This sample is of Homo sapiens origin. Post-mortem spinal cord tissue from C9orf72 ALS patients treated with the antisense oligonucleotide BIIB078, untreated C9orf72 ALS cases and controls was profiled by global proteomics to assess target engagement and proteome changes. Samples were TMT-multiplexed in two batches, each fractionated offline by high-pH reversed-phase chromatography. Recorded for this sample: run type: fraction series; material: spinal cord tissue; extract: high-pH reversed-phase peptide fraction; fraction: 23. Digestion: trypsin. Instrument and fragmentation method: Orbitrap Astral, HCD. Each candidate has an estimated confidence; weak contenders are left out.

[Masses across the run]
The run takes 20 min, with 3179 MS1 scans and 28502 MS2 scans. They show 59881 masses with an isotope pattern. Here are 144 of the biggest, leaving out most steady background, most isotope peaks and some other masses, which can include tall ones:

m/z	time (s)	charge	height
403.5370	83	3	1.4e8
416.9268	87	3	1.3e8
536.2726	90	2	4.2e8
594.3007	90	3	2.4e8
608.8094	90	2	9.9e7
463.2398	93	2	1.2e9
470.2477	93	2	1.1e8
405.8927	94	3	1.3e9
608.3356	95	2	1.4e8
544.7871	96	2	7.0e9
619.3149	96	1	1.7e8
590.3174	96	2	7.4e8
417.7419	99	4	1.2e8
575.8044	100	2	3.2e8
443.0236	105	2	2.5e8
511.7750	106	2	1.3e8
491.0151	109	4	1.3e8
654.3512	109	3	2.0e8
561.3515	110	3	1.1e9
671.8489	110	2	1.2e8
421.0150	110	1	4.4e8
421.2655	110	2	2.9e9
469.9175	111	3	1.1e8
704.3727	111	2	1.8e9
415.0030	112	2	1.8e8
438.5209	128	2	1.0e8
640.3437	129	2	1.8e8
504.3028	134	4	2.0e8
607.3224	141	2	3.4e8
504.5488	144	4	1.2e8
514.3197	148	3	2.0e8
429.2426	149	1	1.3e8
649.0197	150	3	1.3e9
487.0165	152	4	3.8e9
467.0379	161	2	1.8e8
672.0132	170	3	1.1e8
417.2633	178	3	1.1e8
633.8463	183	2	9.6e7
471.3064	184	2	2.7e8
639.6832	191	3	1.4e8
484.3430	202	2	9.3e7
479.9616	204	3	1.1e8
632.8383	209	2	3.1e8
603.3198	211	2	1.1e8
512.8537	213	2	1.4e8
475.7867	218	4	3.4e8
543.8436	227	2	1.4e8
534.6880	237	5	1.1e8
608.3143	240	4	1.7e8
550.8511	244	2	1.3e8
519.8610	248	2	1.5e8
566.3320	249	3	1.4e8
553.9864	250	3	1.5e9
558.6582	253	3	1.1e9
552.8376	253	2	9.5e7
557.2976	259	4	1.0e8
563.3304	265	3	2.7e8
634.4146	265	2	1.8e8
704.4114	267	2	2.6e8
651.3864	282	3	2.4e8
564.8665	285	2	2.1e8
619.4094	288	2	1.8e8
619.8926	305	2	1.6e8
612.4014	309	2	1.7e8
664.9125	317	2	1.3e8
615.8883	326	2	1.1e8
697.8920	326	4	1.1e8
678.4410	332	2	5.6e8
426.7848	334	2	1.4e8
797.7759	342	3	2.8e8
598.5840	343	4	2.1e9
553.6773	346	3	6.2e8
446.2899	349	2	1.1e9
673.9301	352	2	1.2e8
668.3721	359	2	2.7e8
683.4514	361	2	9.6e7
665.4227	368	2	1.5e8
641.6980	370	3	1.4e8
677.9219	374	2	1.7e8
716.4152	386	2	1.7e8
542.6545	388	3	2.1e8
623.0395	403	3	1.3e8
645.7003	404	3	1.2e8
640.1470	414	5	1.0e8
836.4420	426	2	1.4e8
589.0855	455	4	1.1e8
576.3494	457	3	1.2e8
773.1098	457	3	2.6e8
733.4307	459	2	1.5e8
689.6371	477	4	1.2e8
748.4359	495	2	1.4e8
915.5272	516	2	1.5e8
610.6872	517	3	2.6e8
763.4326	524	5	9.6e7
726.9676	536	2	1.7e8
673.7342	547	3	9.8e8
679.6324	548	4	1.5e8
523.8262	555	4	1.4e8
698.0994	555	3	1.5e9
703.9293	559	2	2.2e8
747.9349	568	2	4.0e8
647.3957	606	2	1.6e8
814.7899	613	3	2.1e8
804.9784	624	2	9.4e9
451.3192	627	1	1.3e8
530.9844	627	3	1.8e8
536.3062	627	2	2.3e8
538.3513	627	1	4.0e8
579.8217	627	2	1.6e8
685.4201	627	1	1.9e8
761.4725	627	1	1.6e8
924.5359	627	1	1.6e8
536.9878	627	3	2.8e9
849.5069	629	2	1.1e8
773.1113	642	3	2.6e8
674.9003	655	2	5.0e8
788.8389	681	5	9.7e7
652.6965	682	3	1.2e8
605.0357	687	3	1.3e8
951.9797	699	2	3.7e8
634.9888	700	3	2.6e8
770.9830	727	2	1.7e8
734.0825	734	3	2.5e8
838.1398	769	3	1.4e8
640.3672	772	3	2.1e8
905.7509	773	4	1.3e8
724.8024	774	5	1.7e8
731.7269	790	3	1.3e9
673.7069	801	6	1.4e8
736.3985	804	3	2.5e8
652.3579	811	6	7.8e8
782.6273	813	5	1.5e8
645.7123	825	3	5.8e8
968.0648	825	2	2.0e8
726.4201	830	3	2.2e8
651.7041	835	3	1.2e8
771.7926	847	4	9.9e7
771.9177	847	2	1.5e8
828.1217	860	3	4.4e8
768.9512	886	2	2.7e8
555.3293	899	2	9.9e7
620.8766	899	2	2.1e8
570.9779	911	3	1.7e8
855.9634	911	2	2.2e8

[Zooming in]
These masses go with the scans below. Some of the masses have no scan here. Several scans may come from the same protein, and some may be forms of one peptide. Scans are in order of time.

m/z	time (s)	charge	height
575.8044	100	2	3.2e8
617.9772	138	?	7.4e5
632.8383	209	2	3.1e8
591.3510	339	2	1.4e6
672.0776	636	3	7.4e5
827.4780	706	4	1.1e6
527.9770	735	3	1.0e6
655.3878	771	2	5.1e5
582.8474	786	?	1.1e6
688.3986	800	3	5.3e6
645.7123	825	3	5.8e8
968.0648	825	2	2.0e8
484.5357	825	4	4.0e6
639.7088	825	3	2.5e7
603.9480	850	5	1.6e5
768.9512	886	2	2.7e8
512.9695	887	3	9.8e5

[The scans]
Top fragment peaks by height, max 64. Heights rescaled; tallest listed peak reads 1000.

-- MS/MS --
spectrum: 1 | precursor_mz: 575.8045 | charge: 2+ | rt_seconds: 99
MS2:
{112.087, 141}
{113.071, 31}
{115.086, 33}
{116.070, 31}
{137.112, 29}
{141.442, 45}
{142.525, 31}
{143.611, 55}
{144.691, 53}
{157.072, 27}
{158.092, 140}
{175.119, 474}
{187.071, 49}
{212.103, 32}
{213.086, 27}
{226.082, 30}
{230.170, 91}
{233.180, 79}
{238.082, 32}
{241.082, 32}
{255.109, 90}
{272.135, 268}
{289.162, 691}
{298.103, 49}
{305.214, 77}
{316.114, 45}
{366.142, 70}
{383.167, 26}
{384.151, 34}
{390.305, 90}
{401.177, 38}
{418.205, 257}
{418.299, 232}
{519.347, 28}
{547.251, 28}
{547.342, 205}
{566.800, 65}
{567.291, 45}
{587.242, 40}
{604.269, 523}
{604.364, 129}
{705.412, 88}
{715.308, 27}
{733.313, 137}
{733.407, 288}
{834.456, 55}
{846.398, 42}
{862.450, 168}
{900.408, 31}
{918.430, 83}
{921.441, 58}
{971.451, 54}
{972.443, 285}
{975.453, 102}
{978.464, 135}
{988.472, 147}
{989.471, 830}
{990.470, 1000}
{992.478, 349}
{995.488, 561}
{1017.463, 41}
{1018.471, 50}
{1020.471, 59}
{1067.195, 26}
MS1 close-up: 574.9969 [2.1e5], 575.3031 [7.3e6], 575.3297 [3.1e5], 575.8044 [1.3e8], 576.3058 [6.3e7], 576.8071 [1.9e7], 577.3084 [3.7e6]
Peaks accounted for:
y1+	175.119
y2+	289.162
y3+	418.205
y4+	547.251
y5+	604.269
y6+	733.313
b1+	418.299
b2+	547.342
b3+	604.364
b4+	733.407
b5+	862.450
y1-NH3+	158.092
y2-NH3+	272.135
y3-NH3+	401.177
y5-NH3+	587.242
y6-H2O+	715.308
a1+	390.305
a2+	519.347
a4+	705.412
a5+	834.456
precursor-H2O++	566.800
precursor-NH3++	567.291
internal EG	187.071
internal EGE-H2O	298.103
internal EGE	316.114
immonium R-NH3	112.087
whole tag	305.214
Candidate peptides:
1. (tmtpro)-LEGEENR, confident, 99%
From: Glial fibrillary acidic protein (GFAP, P14136)

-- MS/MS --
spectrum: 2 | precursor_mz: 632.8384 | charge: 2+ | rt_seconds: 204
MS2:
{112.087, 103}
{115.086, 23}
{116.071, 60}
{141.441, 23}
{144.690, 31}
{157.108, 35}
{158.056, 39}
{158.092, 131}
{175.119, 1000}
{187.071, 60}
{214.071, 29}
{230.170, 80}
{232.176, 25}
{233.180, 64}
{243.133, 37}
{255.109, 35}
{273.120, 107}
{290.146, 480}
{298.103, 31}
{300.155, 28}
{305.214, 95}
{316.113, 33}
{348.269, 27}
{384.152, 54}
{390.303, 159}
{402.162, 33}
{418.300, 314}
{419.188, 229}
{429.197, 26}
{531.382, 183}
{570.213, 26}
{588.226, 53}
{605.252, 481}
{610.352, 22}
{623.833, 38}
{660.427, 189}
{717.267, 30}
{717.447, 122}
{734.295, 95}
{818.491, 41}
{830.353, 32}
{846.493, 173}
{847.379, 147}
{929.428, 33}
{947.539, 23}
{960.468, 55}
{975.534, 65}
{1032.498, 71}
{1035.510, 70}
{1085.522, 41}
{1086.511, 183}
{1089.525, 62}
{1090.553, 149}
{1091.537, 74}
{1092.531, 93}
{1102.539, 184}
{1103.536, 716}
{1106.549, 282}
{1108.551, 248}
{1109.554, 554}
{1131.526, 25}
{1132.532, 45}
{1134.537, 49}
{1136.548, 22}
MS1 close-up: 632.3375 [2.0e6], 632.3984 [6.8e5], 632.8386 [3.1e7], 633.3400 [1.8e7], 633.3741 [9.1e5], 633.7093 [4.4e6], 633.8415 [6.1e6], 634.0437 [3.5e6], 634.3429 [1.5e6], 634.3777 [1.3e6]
Relative to scan 1, this peptide measures about 114.07 Da heavier. Shared peaks include scan 1's b1+ and y1+. Shifted by that mass: that scan's y6+ to 847.379 (y7+ here).
Peaks accounted for:
y1+	175.119
y2+	290.146
y3+	419.188
y5+	605.252
y6+	734.295
y7+	847.379
b1+	418.300
b2+	531.382
b3+	660.427
b4+	717.447
b5+	846.493
b6+	975.534
b7+	1090.553
y1-H2O+	157.108
y1-NH3+	158.092
y2-NH3+	273.120
y3-NH3+	402.162
y5-NH3+	588.226
y6-NH3+	717.267
y7-NH3+	830.353
a1+	390.303
a5+	818.491
a6+	947.539
precursor-H2O++	623.833
internal EG	187.071
internal LE	243.133
internal EGE-H2O	298.103
internal LEG	300.155
internal EGE	316.113
internal LEGE	429.197
immonium R-NH3	112.087
whole tag	305.214
Candidate peptides:
1. (tmtpro)-LLEGEEN(deam)R, confident, 99%
From: Glial fibrillary acidic protein (GFAP, P14136)

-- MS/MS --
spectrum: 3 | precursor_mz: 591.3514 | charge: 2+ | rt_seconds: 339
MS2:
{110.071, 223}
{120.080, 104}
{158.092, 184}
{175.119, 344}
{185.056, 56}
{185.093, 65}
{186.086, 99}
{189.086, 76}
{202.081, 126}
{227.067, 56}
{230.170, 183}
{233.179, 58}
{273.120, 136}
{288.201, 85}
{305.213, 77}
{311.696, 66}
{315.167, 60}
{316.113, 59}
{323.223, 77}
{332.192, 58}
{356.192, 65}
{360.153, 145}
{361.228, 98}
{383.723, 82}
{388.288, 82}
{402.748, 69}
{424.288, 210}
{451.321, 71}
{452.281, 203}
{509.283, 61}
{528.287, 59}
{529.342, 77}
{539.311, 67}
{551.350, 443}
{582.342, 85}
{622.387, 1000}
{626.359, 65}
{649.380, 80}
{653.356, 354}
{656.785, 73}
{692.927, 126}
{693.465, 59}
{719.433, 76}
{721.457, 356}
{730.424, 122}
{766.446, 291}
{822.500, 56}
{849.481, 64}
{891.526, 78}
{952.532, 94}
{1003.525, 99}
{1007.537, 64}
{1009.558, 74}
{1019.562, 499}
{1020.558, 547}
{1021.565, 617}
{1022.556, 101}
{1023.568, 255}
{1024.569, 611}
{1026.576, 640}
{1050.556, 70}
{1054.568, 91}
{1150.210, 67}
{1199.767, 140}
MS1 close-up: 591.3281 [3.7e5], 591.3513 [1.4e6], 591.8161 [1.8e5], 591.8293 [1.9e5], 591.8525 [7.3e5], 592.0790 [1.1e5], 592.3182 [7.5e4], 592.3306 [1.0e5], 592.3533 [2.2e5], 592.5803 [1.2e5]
Peaks accounted for:
y1+	175.119
y2+	288.201
y4+	529.342
y6+	730.424
b1+	452.281
b2+	539.311
b3+	653.356
b4+	766.446
y1-NH3+	158.092
y5-NH3+	626.359
a1+	424.288
precursor-H2O++	582.342
internal SNL	315.167
internal NLQ	356.192
immonium F	120.080
whole tag	305.213
Candidate peptides:
1. (tmtpro)-FSNLQIR, confident, 99%
From: Glial fibrillary acidic protein (GFAP, P14136)

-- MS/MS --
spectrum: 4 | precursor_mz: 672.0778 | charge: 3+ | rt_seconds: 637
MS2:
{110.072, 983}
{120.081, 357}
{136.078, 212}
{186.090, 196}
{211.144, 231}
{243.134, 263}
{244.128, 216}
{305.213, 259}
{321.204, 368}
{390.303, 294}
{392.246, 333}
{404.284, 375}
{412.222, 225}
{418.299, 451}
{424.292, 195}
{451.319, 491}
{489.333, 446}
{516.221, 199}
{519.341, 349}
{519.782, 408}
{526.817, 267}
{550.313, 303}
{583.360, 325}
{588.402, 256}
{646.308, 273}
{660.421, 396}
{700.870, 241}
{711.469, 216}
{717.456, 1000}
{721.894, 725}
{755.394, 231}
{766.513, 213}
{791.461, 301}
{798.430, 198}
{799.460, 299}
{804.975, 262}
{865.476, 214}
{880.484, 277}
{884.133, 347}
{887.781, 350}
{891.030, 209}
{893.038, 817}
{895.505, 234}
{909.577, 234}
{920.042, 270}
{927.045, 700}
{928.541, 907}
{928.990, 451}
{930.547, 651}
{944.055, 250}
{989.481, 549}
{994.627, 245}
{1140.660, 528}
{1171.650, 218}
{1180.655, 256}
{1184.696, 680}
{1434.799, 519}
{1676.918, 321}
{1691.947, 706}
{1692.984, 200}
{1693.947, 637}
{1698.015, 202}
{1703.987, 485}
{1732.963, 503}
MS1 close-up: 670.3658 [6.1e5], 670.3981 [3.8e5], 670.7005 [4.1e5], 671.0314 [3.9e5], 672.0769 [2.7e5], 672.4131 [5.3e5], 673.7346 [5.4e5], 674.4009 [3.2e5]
Peaks accounted for:
y1+	451.319
y7+	1184.696
b1+	418.299
b2+	489.333
b4+	717.456
a1+	390.303
immonium Y	136.078
whole tag	305.213
Candidate peptides:
1. (tmtpro)-LALDIEIATYRK(tmtpro), probable, 90%
From: Glial fibrillary acidic protein (GFAP, P14136) (or a close relative)

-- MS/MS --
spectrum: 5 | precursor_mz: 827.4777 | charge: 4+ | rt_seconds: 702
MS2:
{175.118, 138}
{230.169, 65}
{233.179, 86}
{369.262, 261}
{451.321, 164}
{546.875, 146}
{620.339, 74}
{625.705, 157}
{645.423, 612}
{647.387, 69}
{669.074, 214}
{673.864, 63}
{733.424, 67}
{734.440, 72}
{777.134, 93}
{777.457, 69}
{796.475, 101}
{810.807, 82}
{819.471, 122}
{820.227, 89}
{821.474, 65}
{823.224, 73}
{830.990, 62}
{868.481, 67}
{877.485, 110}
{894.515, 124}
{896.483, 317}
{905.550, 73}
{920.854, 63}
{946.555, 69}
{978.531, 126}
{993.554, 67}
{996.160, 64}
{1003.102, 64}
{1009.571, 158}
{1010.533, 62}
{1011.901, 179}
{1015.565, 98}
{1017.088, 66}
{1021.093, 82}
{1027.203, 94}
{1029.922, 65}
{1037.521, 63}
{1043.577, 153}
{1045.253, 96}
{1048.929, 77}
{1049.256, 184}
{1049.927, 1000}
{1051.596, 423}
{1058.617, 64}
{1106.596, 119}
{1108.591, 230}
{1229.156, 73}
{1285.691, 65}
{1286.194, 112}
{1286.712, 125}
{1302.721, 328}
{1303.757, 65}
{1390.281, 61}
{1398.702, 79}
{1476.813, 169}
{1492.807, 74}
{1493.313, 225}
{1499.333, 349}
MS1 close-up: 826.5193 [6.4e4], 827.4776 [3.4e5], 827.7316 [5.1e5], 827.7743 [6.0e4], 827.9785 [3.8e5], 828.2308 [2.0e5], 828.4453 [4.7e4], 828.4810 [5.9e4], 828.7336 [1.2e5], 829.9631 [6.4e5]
Peaks accounted for:
y1+	175.118
y7+	877.485
y8+	978.531
y9+	1106.596
y11+	1302.721
y21++	1229.156
y22++	1285.691
b1++	369.262
b4++	546.875
b11++	946.555
b12++	1003.102
b12+++	669.074
b14+++	734.440
b15+++	777.134
b16+++	810.807
b9-NH3++	830.990
precursor-NH3++++	823.224
y22++ isotope	1286.194
Candidate peptides:
1. (tmtpro)-K(tmtpro)LLEGEENRITIPVQTFSNLQIR, probable, 90%
From: Glial fibrillary acidic protein (GFAP, P14136)

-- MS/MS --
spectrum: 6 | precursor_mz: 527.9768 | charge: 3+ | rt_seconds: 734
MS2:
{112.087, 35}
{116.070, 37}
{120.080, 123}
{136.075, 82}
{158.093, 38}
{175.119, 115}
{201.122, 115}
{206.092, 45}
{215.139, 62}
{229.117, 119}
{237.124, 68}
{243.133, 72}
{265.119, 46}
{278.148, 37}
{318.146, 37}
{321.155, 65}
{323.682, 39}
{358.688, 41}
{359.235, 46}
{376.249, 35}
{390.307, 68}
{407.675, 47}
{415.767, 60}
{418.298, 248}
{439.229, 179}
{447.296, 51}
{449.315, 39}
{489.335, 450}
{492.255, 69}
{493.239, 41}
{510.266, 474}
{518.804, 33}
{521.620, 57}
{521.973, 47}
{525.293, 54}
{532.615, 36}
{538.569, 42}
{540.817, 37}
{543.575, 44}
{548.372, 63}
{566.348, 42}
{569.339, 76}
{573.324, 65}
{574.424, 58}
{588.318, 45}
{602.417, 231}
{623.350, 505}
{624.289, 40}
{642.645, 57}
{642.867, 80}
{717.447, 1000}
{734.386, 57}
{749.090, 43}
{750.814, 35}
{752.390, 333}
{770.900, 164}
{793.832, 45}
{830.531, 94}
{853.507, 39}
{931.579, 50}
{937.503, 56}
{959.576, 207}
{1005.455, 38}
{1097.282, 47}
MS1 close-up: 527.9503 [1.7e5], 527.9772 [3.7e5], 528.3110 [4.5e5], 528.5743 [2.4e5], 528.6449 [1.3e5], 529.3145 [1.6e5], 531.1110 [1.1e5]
Against scan 4, this peptide measures about 432.30 Da lighter. The peaks in common include that scan's b1+, b2+ and b4+. Moved by the same mass: scan 4's y7+ to 752.390 (y6+ here).
Peaks accounted for:
y1+	175.119
y3+	439.229
y4+	510.266
y5+	623.350
y6+	752.390
b1+	418.298
b2+	489.335
b3+	602.417
b4+	717.447
b5+	830.531
b6+	959.576
y1-NH3+	158.093
y2-NH3+	321.155
y4-H2O+	492.255
y4-NH3+	493.239
y6-H2O+	734.386
a1+	390.307
a3+	574.424
a6+	931.579
precursor-H2O+++	521.973
internal LD-CO	201.122
internal IE-CO	215.139
internal LD	229.117
internal TY-CO	237.124
internal IE	243.133
internal TY	265.119
immonium R-NH3	112.087
immonium Y	136.075
Candidate peptides:
1. (tmtpro)-LALDIEIATYR, likely, 75%
2. (tmtpro)-LALDLEIATYR, unlikely, 25%
From: Glial fibrillary acidic protein (GFAP, P14136) (or a close relative)

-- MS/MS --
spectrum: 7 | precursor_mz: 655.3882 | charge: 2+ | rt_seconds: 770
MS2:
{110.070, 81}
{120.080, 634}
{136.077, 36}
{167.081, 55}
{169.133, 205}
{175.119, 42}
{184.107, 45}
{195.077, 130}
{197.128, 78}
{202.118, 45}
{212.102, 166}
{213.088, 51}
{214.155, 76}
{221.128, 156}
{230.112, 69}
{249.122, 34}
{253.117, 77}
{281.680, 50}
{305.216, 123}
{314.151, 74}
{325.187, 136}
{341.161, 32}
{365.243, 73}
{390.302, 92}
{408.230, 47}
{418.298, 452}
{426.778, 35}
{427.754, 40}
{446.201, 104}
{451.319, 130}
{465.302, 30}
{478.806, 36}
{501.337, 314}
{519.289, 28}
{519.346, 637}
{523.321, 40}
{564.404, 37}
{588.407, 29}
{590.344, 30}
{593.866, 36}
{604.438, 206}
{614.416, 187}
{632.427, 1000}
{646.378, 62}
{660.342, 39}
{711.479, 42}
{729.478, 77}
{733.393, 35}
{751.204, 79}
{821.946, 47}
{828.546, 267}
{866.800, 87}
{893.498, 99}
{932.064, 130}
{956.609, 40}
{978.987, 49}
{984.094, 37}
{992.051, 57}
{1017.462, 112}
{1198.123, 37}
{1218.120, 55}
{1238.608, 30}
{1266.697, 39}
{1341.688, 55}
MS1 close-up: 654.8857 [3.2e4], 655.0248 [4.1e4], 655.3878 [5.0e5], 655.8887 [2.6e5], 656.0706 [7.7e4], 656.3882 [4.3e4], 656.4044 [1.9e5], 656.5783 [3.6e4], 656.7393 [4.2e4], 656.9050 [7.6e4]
Peaks accounted for:
y2+	253.117
b1+	418.298
b2+	519.346
b3+	632.427
b4+	729.478
b5+	828.546
b6+	956.609
y6-H2O+	660.342
b2-H2O+	501.337
b3-H2O+	614.416
b4-H2O+	711.479
a1+	390.302
a3+	604.438
precursor-H2O++	646.378
internal PV-CO	169.133
internal PV	197.128
internal QT-CO	202.118
internal QT-H2O	212.102
internal TF-CO	221.128
internal QT	230.112
internal TF	249.122
internal PVQ	325.187
immonium F	120.080
Candidate peptides:
1. (tmtpro)-ITIPVQTFS, confident, 99%
From: Glial fibrillary acidic protein (GFAP, P14136)

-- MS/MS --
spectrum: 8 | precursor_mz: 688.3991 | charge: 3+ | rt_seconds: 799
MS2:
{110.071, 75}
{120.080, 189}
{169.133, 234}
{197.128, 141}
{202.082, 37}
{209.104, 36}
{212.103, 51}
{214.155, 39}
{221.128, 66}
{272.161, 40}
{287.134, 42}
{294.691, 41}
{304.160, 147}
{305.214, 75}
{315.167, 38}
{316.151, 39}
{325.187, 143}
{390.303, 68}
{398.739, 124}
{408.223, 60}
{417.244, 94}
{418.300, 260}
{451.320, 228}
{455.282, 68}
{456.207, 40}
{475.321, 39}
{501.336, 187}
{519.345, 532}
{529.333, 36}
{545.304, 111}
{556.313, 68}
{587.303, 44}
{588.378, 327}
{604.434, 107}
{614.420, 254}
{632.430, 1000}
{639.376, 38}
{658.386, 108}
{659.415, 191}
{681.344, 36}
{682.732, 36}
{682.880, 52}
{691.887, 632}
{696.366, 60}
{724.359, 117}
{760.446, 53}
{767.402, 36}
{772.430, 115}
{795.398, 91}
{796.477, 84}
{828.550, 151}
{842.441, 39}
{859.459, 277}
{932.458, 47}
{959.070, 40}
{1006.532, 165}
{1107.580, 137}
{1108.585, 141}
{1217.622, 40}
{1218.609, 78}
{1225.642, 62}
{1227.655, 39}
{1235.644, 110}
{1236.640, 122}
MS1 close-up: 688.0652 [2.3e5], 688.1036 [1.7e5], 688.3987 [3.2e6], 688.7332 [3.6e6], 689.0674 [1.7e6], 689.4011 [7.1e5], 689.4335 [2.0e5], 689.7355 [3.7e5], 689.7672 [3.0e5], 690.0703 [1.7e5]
Against scan 7, this peptide measures about 753.41 Da heavier. Recurring here: that scan's b1+, b2+, b3+ and b5+. Shifted by that mass: that scan's y2+ to 1006.532 (y8+ here).
Peaks accounted for:
y2+	304.160
y3+	417.244
y4+	545.304
y5+	658.386
y6+	772.430
y7+	859.459
y8+	1006.532
y9+	1107.580
y10+	1235.644
b1+	418.300
b2+	519.345
b3+	632.430
b5+	828.550
y2-NH3+	287.134
y7-NH3+	842.441
y10-H2O+	1217.622
y10-NH3+	1218.609
b2-H2O+	501.336
b3-H2O+	614.420
a1+	390.303
a3+	604.434
internal PV-CO	169.133
internal PV	197.128
internal SN	202.082
internal SNL	315.167
internal PVQ	325.187
immonium F	120.080
whole tag	305.214
y9+ isotope	1108.585
y10+ isotope	1236.640
Candidate peptides:
1. (tmtpro)-ITIPVQTFSNLQIRE, confident, 99%
From: Glial fibrillary acidic protein (GFAP, P14136)

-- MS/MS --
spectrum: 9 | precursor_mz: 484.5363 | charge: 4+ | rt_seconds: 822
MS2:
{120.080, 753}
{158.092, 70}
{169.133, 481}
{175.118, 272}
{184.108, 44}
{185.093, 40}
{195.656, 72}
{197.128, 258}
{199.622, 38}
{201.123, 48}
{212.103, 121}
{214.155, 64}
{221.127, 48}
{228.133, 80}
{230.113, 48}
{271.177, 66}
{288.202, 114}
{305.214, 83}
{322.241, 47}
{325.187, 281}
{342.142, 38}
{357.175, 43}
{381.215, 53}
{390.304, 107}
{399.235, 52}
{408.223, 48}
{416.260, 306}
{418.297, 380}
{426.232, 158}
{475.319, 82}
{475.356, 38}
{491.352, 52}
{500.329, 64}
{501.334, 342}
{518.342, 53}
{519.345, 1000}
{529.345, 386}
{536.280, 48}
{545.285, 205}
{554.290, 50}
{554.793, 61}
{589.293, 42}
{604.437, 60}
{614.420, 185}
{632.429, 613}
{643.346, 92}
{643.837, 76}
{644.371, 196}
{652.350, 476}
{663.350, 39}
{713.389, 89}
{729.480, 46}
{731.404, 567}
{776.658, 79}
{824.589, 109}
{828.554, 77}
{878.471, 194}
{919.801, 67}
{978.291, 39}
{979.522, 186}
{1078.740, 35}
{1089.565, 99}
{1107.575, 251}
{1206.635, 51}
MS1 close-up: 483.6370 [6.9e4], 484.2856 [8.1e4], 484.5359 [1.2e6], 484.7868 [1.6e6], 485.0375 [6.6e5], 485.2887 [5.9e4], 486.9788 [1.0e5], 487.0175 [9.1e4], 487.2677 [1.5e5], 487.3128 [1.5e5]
Against scan 8, the neutral mass is about 128.06 Da lighter. Shared peaks include scan 8's b1+, b2+, b3+ and b5+. Shifted by that mass: that scan's y6+ to 644.371 (y5+ here), y7+ to 731.404 (y6+ here), y8+ to 878.471 (y7+ here), y9+ to 979.522 (y8+ here), y10+ to 1107.575 (y9+ here).
Peaks accounted for:
y1+	175.118
y2+	288.202
y3+	416.260
y4+	529.345
y5+	644.371
y6+	731.404
y7+	878.471
y8+	979.522
y9+	1107.575
y9++	554.290
y10+	1206.635
y11++	652.350
b1+	418.297
b2+	519.345
b3+	632.429
b4+	729.480
b5+	828.554
y1-NH3+	158.092
y2-NH3+	271.177
y3-NH3+	399.235
y6-H2O+	713.389
y9-H2O+	1089.565
y9-H2O++	545.285
y11-H2O++	643.346
y11-NH3++	643.837
b2-H2O+	501.334
b3-H2O+	614.420
a1+	390.304
a2+	491.352
a3+	604.437
internal PV-CO	169.133
internal PV	197.128
internal QT-H2O	212.103
internal VQ	228.133
internal QT	230.113
internal PVQ	325.187
internal N(deam)LQ	357.175
internal PVQT	426.232
immonium F	120.080
whole tag	305.214
y9++ isotope	554.793
Candidate peptides:
1. (tmtpro)-ITIPVQTFSN(deam)LQIR, confident, 99%
From: Glial fibrillary acidic protein (GFAP, P14136)

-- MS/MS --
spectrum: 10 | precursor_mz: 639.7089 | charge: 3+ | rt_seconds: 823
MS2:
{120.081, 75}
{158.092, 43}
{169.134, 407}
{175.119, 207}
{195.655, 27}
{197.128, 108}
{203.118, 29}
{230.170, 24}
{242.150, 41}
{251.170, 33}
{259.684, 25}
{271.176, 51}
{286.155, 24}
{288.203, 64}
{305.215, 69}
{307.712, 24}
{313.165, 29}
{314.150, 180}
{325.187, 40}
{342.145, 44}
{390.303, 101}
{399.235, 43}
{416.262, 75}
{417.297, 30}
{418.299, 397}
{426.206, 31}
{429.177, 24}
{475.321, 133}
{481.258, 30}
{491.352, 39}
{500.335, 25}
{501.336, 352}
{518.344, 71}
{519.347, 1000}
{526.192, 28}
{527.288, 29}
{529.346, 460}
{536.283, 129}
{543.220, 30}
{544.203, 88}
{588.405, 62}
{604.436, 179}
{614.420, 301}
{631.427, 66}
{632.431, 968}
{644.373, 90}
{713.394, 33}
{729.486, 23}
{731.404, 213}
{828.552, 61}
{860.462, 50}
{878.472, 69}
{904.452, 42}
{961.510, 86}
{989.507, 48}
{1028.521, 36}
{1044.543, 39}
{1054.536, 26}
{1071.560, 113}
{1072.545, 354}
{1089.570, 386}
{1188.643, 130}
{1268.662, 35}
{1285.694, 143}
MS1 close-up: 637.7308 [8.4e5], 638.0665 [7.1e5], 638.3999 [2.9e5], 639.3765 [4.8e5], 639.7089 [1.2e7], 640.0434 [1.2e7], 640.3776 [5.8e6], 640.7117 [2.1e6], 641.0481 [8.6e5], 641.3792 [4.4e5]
Against scan 9, this peptide measures about 18.01 Da lighter. The peaks in common include scan 9's b2+, b3+, b4+, b5+, y1+, y2+, y3+ and y4+. Moved by the same mass: that scan's y6+ to 713.394, y7+ to 860.462, y8+ to 961.510, y9+ to 1089.570, y10+ to 1188.643.
Peaks accounted for:
y1+	175.119
y2+	288.203
y3+	416.262
y4+	529.346
y6+	713.394
y7+	860.462
y8+	961.510
y8++	481.258
y9+	1089.570
y10+	1188.643
y11+	1285.694
b1+	418.299
b2+	519.347
b3+	632.431
b4+	729.486
b5+	828.552
y1-NH3+	158.092
y2-NH3+	271.176
y3-NH3+	399.235
y9-H2O+	1071.560
y9-NH3+	1072.545
y9-H2O++	536.283
y11-NH3+	1268.662
b2-H2O+	501.336
b3-H2O+	614.420
a1+	390.303
a2+	491.352
a3+	604.436
internal PV-CO	169.134
internal PV	197.128
internal LQ	242.150
internal PVQ	325.187
immonium F	120.081
whole tag	305.215
Candidate peptides:
1. (tmtpro)-ITIPVQTFSN(-nh3)LQIR, likely, 70%
From: Glial fibrillary acidic protein (GFAP, P14136), if the peptide is right

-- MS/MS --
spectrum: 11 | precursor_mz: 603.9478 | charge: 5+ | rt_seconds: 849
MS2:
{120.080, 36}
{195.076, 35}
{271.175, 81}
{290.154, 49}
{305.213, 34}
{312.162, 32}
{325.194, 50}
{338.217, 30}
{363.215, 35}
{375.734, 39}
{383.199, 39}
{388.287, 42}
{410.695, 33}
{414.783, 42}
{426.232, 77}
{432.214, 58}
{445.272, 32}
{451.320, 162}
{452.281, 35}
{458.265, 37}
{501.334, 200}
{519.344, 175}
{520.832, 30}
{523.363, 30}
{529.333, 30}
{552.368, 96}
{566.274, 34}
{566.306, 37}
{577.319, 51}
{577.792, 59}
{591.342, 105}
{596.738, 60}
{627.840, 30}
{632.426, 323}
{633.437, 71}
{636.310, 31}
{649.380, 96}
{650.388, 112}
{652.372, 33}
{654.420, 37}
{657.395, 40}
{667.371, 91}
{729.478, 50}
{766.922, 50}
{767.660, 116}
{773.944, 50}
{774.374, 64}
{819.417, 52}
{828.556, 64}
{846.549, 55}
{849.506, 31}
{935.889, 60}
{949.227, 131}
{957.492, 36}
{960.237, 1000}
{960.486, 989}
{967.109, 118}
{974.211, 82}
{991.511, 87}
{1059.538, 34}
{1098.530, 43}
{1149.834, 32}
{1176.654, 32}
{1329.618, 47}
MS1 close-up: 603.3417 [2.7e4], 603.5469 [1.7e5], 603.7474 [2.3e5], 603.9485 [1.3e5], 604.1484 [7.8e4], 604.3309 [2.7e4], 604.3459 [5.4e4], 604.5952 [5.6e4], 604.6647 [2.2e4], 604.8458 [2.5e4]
Peaks accounted for:
y1+	451.320
y2+	552.368
b2+	519.344
b3+	632.426
b4+	729.478
b5+	828.556
y3-H2O+	649.380
y3-H2O++	325.194
y5-H2O+	849.506
b2-H2O+	501.334
internal PVQT	426.232
immonium F	120.080
whole tag	305.213
y3-H2O+ isotope	650.388
Candidate peptides:
1. (tmtpro)-ITIPVQTFSN(deam)LQIRETSLDTK(tmtpro) at M+2, likely, 65%
2. (tmtpro)-ITIPVQTFSNLQ(deam)IRETSLDTK(tmtpro) at M+2, unlikely, 20%
From: Glial fibrillary acidic protein (GFAP, P14136)

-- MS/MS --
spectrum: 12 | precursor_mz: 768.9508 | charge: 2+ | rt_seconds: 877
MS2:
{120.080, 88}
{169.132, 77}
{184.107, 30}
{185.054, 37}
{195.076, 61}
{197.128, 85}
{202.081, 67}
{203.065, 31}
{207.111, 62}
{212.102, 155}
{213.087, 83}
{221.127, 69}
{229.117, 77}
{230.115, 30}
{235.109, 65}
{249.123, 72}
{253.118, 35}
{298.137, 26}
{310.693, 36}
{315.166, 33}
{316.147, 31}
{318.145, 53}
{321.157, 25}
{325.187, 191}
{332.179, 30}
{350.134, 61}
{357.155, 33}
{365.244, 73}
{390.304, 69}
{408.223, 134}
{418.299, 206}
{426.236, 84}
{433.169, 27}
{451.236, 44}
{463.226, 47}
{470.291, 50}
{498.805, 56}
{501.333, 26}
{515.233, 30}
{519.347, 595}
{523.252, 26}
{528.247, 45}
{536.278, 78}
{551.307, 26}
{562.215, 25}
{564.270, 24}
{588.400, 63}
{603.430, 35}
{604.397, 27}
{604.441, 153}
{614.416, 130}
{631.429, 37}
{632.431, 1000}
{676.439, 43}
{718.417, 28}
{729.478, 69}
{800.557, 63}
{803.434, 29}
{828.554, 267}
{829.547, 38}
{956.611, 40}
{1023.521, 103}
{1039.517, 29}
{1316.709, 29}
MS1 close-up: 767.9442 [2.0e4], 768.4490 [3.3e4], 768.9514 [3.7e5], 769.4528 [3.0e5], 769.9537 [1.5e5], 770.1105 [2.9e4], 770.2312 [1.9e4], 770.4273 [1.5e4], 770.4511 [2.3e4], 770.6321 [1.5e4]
Relative to scan 7, this peptide measures about 227.13 Da heavier. Recurring here: that scan's b1+, b2+, b3+, b4+, b5+ and b6+.
Peaks accounted for:
b1+	418.299
b2+	519.347
b3+	632.431
b4+	729.478
b5+	828.554
b6+	956.611
y2-NH3+	229.117
y3-H2O+	315.166
y3-NH3+	316.147
y5-NH3+	564.270
b2-H2O+	501.333
b3-H2O+	614.416
a1+	390.304
a3+	604.441
a5+	800.557
internal PV-CO	169.132
internal PV	197.128
internal SN	202.081
internal FS-CO	207.111
internal QT-H2O	212.102
internal TF-CO	221.127
internal QT	230.115
internal FS	235.109
internal TF	249.123
internal PVQ	325.187
internal PVQT	426.236
immonium F	120.080
Candidate peptides:
1. (tmtpro)-ITIPVQTFSNL, confident, 99%
From: Glial fibrillary acidic protein (GFAP, P14136)

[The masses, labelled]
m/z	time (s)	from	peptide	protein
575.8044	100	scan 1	(tmtpro)-LEGEENR	GFAP
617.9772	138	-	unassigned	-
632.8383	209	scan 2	(tmtpro)-LLEGEEN(deam)R	GFAP
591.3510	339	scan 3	(tmtpro)-FSNLQIR	GFAP
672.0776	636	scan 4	(tmtpro)-LALDIEIATYRK(tmtpro)	GFAP (or a close relative)
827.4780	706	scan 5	(tmtpro)-K(tmtpro)LLEGEENRITIPVQTFSNLQIR	GFAP
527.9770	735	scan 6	(tmtpro)-LALDIEIATYR (I or L uncertain)	GFAP (or a close relative)
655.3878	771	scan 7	(tmtpro)-ITIPVQTFS	GFAP
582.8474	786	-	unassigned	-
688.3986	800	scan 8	(tmtpro)-ITIPVQTFSNLQIRE	GFAP
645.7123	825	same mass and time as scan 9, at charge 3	(tmtpro)-ITIPVQTFSN(deam)LQIR	GFAP
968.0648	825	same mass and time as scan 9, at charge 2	(tmtpro)-ITIPVQTFSN(deam)LQIR	GFAP
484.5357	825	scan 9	(tmtpro)-ITIPVQTFSN(deam)LQIR	GFAP
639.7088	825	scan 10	(tmtpro)-ITIPVQTFSN(-nh3)LQIR (uncertain)	GFAP, if the peptide is right
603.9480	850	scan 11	(tmtpro)-ITIPVQTFSN(deam)LQIRETSLDTK(tmtpro) at M+2 (uncertain)	GFAP
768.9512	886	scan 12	(tmtpro)-ITIPVQTFSNL	GFAP
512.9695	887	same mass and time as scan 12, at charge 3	(tmtpro)-ITIPVQTFSNL	GFAP

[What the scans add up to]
- Scans 1, 2, 3, 4, 5, 6, 7, 8, 9, 11 and 12: 11 peptides of Glial fibrillary acidic protein (GFAP, P14136). These scans cover residues 357-397 of its 432 residues. 2 of the peptides could also come from a close relative. Scan 10 may belong here too.